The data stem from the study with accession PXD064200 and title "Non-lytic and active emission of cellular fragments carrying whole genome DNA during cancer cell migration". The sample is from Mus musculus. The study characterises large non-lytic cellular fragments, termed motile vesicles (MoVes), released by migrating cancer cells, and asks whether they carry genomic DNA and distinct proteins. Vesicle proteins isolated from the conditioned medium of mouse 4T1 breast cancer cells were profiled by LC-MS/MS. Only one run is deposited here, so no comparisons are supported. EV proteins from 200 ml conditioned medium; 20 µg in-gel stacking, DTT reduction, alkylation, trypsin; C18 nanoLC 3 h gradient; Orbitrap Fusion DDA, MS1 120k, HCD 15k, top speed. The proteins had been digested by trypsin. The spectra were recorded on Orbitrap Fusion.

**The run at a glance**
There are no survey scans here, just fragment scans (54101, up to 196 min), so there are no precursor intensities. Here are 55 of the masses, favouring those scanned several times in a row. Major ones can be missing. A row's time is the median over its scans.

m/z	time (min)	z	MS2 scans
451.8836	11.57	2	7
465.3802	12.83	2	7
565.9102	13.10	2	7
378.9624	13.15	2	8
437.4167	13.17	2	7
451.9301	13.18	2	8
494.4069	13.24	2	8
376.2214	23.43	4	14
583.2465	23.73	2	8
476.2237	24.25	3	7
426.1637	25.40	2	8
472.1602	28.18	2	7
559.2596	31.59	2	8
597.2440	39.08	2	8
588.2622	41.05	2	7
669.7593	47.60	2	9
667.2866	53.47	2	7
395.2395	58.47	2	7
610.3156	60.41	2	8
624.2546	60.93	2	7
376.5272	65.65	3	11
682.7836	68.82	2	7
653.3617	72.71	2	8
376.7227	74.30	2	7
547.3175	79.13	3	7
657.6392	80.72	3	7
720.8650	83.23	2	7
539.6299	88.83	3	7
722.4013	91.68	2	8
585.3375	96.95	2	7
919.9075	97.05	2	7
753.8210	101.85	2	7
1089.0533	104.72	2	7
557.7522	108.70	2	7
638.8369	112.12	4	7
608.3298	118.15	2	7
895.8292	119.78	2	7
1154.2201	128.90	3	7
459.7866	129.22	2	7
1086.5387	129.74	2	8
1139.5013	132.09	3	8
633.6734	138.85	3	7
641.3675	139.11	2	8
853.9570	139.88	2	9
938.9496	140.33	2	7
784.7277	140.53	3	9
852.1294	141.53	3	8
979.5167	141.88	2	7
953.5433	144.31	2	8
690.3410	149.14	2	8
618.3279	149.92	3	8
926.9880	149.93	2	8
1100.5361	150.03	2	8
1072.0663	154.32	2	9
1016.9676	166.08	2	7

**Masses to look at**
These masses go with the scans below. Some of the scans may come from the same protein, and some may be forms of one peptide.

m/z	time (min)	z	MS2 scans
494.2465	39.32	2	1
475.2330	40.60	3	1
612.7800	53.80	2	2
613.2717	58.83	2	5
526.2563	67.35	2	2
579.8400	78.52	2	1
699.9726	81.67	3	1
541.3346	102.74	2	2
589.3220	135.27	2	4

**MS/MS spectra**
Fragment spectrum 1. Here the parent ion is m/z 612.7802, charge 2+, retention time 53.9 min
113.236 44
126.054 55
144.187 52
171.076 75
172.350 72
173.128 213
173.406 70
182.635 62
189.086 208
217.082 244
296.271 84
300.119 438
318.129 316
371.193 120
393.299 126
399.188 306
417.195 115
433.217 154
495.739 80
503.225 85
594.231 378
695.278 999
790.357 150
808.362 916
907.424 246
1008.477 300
Annotated peaks:
433.22	y4
594.23	y5
695.28	y6
808.36	y7
907.42	y8
1008.48	y9
217.08	b2
318.13	b3
417.20	b4
790.36	y7-H2O
495.74	y9-H2O++
300.12	b3-H2O
399.19	b4-H2O
189.09	a2
Candidates:
- SETVLTC(+58.01)SNGR, 0.99
From: Integrin alpha-3 (Itga3, Q62470)

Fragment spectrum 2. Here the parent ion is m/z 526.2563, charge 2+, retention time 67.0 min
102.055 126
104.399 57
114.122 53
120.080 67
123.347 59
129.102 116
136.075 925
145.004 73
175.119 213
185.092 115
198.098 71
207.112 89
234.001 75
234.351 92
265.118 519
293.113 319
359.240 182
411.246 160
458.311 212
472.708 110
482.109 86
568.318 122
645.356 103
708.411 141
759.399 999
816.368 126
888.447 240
Annotated peaks:
175.12	y1
645.36	y5
759.40	y6
888.45	y7
293.11	b2
265.12	a2
102.06	E immonium
136.08	Y immonium
Candidates:
- YENEVT(+27.99)LR, 0.85
From: Keratin, type I cytoskeletal 10 (Krt10, P02535) (or a close relative)

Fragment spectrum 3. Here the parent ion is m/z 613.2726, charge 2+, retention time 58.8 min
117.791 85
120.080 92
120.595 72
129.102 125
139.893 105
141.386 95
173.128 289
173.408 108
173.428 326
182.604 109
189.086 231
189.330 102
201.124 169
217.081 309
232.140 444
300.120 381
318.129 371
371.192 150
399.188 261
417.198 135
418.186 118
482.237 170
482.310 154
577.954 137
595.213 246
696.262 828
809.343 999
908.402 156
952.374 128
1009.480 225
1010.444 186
Compared with scan 1, the neutral mass is about 0.98 Da heavier. Shared peaks include that scan's b2, b3 and b4. Moved by the same mass: that scan's y5 to 595.21, y6 to 696.26, y7 to 809.34.
Annotated peaks:
232.14	y2
595.21	y5
696.26	y6
809.34	y7
217.08	b2
318.13	b3
417.20	b4
300.12	b3-H2O
399.19	b4-H2O
189.09	a2
173.13	int TV-CO
201.12	int TV
Candidates:
- SETVLTC(+58.01)SN(+0.98)GR, 0.99
From: Integrin alpha-3 (Itga3, Q62470)

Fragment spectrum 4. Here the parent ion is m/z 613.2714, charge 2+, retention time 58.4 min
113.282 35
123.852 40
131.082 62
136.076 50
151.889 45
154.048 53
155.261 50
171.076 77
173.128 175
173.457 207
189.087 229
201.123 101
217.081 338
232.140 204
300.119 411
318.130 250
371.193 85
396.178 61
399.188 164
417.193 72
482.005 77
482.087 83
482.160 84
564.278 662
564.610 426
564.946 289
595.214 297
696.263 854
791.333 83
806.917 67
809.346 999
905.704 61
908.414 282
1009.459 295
The same precursor as scan 3 and at about the same time. The peaks in common include that scan's b2, b3, b4, y2, y5, y6 and y7.
Annotated peaks:
232.14	y2
595.21	y5
696.26	y6
809.35	y7
908.41	y8
1009.46	y9
217.08	b2
318.13	b3
417.19	b4
791.33	y7-H2O
300.12	b3-H2O
399.19	b4-H2O
189.09	a2
173.13	int TV-CO
201.12	int TV
Candidates:
- SETVLTC(+58.01)SN(+0.98)GR, 0.98
From: Integrin alpha-3 (Itga3, Q62470)

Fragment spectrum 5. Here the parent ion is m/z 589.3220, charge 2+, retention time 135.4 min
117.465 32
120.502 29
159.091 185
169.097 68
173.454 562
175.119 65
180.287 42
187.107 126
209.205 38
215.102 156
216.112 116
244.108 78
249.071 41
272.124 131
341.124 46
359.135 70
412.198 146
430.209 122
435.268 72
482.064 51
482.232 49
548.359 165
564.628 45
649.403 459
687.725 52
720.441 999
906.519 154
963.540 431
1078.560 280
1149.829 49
Annotated peaks:
175.12	y1
435.27	y3
548.36	y4
649.40	y5
720.44	y6
906.52	y7
963.54	y8
1078.56	y9
215.10	b2
272.12	b3
187.11	a2
216.11	int GW-CO
244.11	int GW
359.14	int DGW
159.09	W immonium
Candidates:
- VDGWATLFLR, 0.99
From: Integrin alpha-3 (Itga3, Q62470)

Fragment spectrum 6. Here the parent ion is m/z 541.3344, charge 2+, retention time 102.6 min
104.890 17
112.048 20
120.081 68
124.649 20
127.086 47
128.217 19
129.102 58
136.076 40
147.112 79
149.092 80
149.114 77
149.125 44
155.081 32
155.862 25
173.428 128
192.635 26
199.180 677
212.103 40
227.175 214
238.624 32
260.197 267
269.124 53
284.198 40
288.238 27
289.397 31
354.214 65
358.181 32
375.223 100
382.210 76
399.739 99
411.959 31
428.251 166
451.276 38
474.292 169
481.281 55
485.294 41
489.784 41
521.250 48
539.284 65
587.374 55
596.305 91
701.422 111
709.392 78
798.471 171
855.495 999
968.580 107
Annotated peaks:
147.11	y1
260.20	y2
375.22	y3
474.29	y4
587.37	y5
701.42	y6
798.47	y7
399.74	y7++
855.50	y8
428.25	y8++
968.58	y9
227.18	b2
284.20	b3
129.10	y1-H2O
199.18	a2
127.09	int GP-CO
155.08	int GP
212.10	int PN
269.12	int GPN
382.21	int LGPN
539.28	int PNIVD
Candidates:
- LLGPNIVDLK, 0.99
From: Mesothelin (Msln, Q61468)

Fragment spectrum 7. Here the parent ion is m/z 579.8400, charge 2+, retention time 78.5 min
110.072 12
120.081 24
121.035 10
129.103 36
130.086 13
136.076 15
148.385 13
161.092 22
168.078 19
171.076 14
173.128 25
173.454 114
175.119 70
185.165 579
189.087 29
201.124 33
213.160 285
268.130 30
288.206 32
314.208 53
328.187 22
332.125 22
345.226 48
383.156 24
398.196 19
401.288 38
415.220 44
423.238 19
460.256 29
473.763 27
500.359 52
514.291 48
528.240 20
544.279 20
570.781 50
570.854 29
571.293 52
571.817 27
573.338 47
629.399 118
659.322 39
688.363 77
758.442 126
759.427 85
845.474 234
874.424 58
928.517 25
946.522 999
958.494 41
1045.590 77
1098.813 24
Annotated peaks:
175.12	y1
288.21	y2
401.29	y3
500.36	y4
629.40	y5
758.44	y6
845.47	y7
423.24	y7++
946.52	y8
473.76	y8++
1045.59	y9
213.16	b2
314.21	b3
659.32	b6
928.52	y8-H2O
514.29	y9-H2O++
185.17	a2
161.09	int TS-CO
171.08	int TS-H2O
173.13	int VT-CO
189.09	int TS
201.12	int VT
Candidates:
- IVTSEEVIIR, 0.99
From: Neuroplastin (Nptn, P97300)

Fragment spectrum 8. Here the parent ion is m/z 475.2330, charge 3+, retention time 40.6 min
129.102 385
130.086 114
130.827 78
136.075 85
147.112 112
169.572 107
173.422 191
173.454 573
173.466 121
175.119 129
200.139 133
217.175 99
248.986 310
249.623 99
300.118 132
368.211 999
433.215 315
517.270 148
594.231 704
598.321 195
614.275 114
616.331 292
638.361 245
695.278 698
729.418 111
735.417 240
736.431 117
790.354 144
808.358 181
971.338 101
Relative to scan 1, this peptide measures about 199.13 Da heavier. Recurring here: that scan's y4, y5, y6 and y7. Shifted by that mass: scan 1's b4 to 616.33 (b6 here).
Annotated peaks:
175.12	y1
433.22	y4
594.23	y5
695.28	y6
808.36	y7
200.14	b2
616.33	b6
729.42	b7
790.35	y7-H2O
598.32	b6-H2O
Candidates:
- AKSETVLTC(+58.01)SNGR, 0.99
From: Integrin alpha-3 (Itga3, Q62470)

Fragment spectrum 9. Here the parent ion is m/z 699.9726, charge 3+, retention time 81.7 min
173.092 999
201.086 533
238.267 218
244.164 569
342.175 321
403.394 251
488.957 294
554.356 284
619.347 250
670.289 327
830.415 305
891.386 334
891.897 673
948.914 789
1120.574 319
Annotated peaks:
244.16	y2
891.39	y15++
948.91	y16++
201.09	b2
173.09	a2
Candidates:
- AEDSGEYHC(+58.01)VYHFVSAPK via the M+1 peak, 0.60
From: Neuroplastin (Nptn, P97300), if the peptide is right

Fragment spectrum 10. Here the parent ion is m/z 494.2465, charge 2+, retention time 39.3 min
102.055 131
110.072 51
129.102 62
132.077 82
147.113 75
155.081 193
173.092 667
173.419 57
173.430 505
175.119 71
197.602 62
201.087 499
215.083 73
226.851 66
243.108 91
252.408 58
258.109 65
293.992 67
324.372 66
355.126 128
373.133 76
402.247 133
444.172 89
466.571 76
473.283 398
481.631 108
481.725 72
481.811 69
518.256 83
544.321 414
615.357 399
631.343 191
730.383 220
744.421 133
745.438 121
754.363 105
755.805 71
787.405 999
Annotated peaks:
175.12	y1
402.25	y3
473.28	y4
544.32	y5
615.36	y6
730.38	y7
787.41	y8
201.09	b2
258.11	b3
373.13	b4
444.17	b5
355.13	b4-H2O
173.09	a2
102.06	E immonium
Candidates:
- AEGDAAALNR, 0.99
From: Tropomyosin alpha-4 chain (Tpm4, Q6IRU2)

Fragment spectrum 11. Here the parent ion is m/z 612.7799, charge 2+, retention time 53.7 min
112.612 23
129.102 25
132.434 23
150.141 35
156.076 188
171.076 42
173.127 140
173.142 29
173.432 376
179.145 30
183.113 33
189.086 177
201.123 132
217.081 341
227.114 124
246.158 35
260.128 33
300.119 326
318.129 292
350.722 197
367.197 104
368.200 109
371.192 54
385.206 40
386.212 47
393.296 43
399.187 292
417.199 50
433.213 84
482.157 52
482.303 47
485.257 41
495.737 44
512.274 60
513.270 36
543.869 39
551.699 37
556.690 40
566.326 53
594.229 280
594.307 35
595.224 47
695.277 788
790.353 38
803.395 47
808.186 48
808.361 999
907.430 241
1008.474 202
The same precursor as scan 1 and at about the same time. Shared peaks include scan 1's b3, b4, y4, y5, y6, y7, y8 and y9.
Annotated peaks:
433.21	y4
594.23	y5
695.28	y6
808.36	y7
907.43	y8
1008.47	y9
217.08	b2
318.13	b3
417.20	b4
790.35	y7-H2O
495.74	y9-H2O++
300.12	b3-H2O
399.19	b4-H2O
512.27	b5-H2O
189.09	a2
173.13	int TV-CO
183.11	int TV-H2O
201.12	int TV
Candidates:
- SETVLTC(+58.01)SNGR, 0.99
From: Integrin alpha-3 (Itga3, Q62470)

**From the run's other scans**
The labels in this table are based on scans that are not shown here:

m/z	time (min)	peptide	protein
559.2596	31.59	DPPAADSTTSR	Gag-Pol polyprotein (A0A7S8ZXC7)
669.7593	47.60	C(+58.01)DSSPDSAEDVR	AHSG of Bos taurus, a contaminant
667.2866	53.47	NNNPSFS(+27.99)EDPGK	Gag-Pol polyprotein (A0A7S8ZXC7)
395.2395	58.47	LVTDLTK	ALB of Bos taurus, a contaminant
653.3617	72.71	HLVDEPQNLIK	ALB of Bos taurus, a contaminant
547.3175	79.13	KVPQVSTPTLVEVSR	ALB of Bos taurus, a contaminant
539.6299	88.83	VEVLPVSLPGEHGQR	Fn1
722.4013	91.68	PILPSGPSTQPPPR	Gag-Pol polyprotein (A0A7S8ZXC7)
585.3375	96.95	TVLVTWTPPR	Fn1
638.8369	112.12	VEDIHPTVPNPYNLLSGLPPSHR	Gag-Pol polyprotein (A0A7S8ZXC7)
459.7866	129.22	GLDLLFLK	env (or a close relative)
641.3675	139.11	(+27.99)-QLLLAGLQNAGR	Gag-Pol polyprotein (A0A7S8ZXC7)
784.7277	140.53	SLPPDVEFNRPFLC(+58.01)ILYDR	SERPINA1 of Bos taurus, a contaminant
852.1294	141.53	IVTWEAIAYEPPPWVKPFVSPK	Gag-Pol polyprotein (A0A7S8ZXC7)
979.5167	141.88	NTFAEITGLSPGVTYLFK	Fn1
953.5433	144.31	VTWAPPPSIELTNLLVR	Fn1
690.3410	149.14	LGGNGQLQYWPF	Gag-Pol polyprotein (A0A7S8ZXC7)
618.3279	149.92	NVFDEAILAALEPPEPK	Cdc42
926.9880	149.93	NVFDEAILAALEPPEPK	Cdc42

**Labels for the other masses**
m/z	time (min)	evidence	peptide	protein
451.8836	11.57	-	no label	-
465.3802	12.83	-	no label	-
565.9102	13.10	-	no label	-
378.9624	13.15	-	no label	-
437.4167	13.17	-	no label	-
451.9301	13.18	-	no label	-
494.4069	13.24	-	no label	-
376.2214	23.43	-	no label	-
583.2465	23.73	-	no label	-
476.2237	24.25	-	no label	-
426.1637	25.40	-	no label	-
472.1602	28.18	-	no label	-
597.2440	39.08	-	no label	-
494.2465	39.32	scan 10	AEGDAAALNR	Tpm4
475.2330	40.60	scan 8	AKSETVLTC(+58.01)SNGR	Itga3
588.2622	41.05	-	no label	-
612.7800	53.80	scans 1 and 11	SETVLTC(+58.01)SNGR	Itga3
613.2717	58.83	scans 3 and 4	SETVLTC(+58.01)SN(+0.98)GR	Itga3
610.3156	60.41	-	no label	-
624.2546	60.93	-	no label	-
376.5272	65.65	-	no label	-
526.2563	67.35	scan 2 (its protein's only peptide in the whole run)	YENEVT(+27.99)LR	Krt10 (or a close relative) (rests on one peptide)
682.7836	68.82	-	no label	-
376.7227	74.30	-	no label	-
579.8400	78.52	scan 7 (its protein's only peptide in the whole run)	IVTSEEVIIR	Nptn (rests on one peptide)
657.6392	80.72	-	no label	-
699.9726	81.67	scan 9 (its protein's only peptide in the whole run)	AEDSGEYHC(+58.01)VYHFVSAPK via the M+1 peak (uncertain)	Nptn, if the peptide is right (rests on one peptide)
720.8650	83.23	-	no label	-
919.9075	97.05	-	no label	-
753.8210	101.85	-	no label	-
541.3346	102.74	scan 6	LLGPNIVDLK	Msln
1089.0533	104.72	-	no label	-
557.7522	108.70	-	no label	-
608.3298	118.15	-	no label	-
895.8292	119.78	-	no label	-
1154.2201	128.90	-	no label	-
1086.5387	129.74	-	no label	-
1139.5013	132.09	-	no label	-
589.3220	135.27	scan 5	VDGWATLFLR	Itga3
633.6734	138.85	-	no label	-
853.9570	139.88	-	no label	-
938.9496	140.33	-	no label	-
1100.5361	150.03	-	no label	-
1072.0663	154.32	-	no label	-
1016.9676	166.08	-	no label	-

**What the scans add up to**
- Scans 1, 3, 4, 5, 8 and 11: 3 peptides of Integrin alpha-3 (Itga3, Q62470). These scans cover residues 898-910 and 952-961 of its 1053 residues.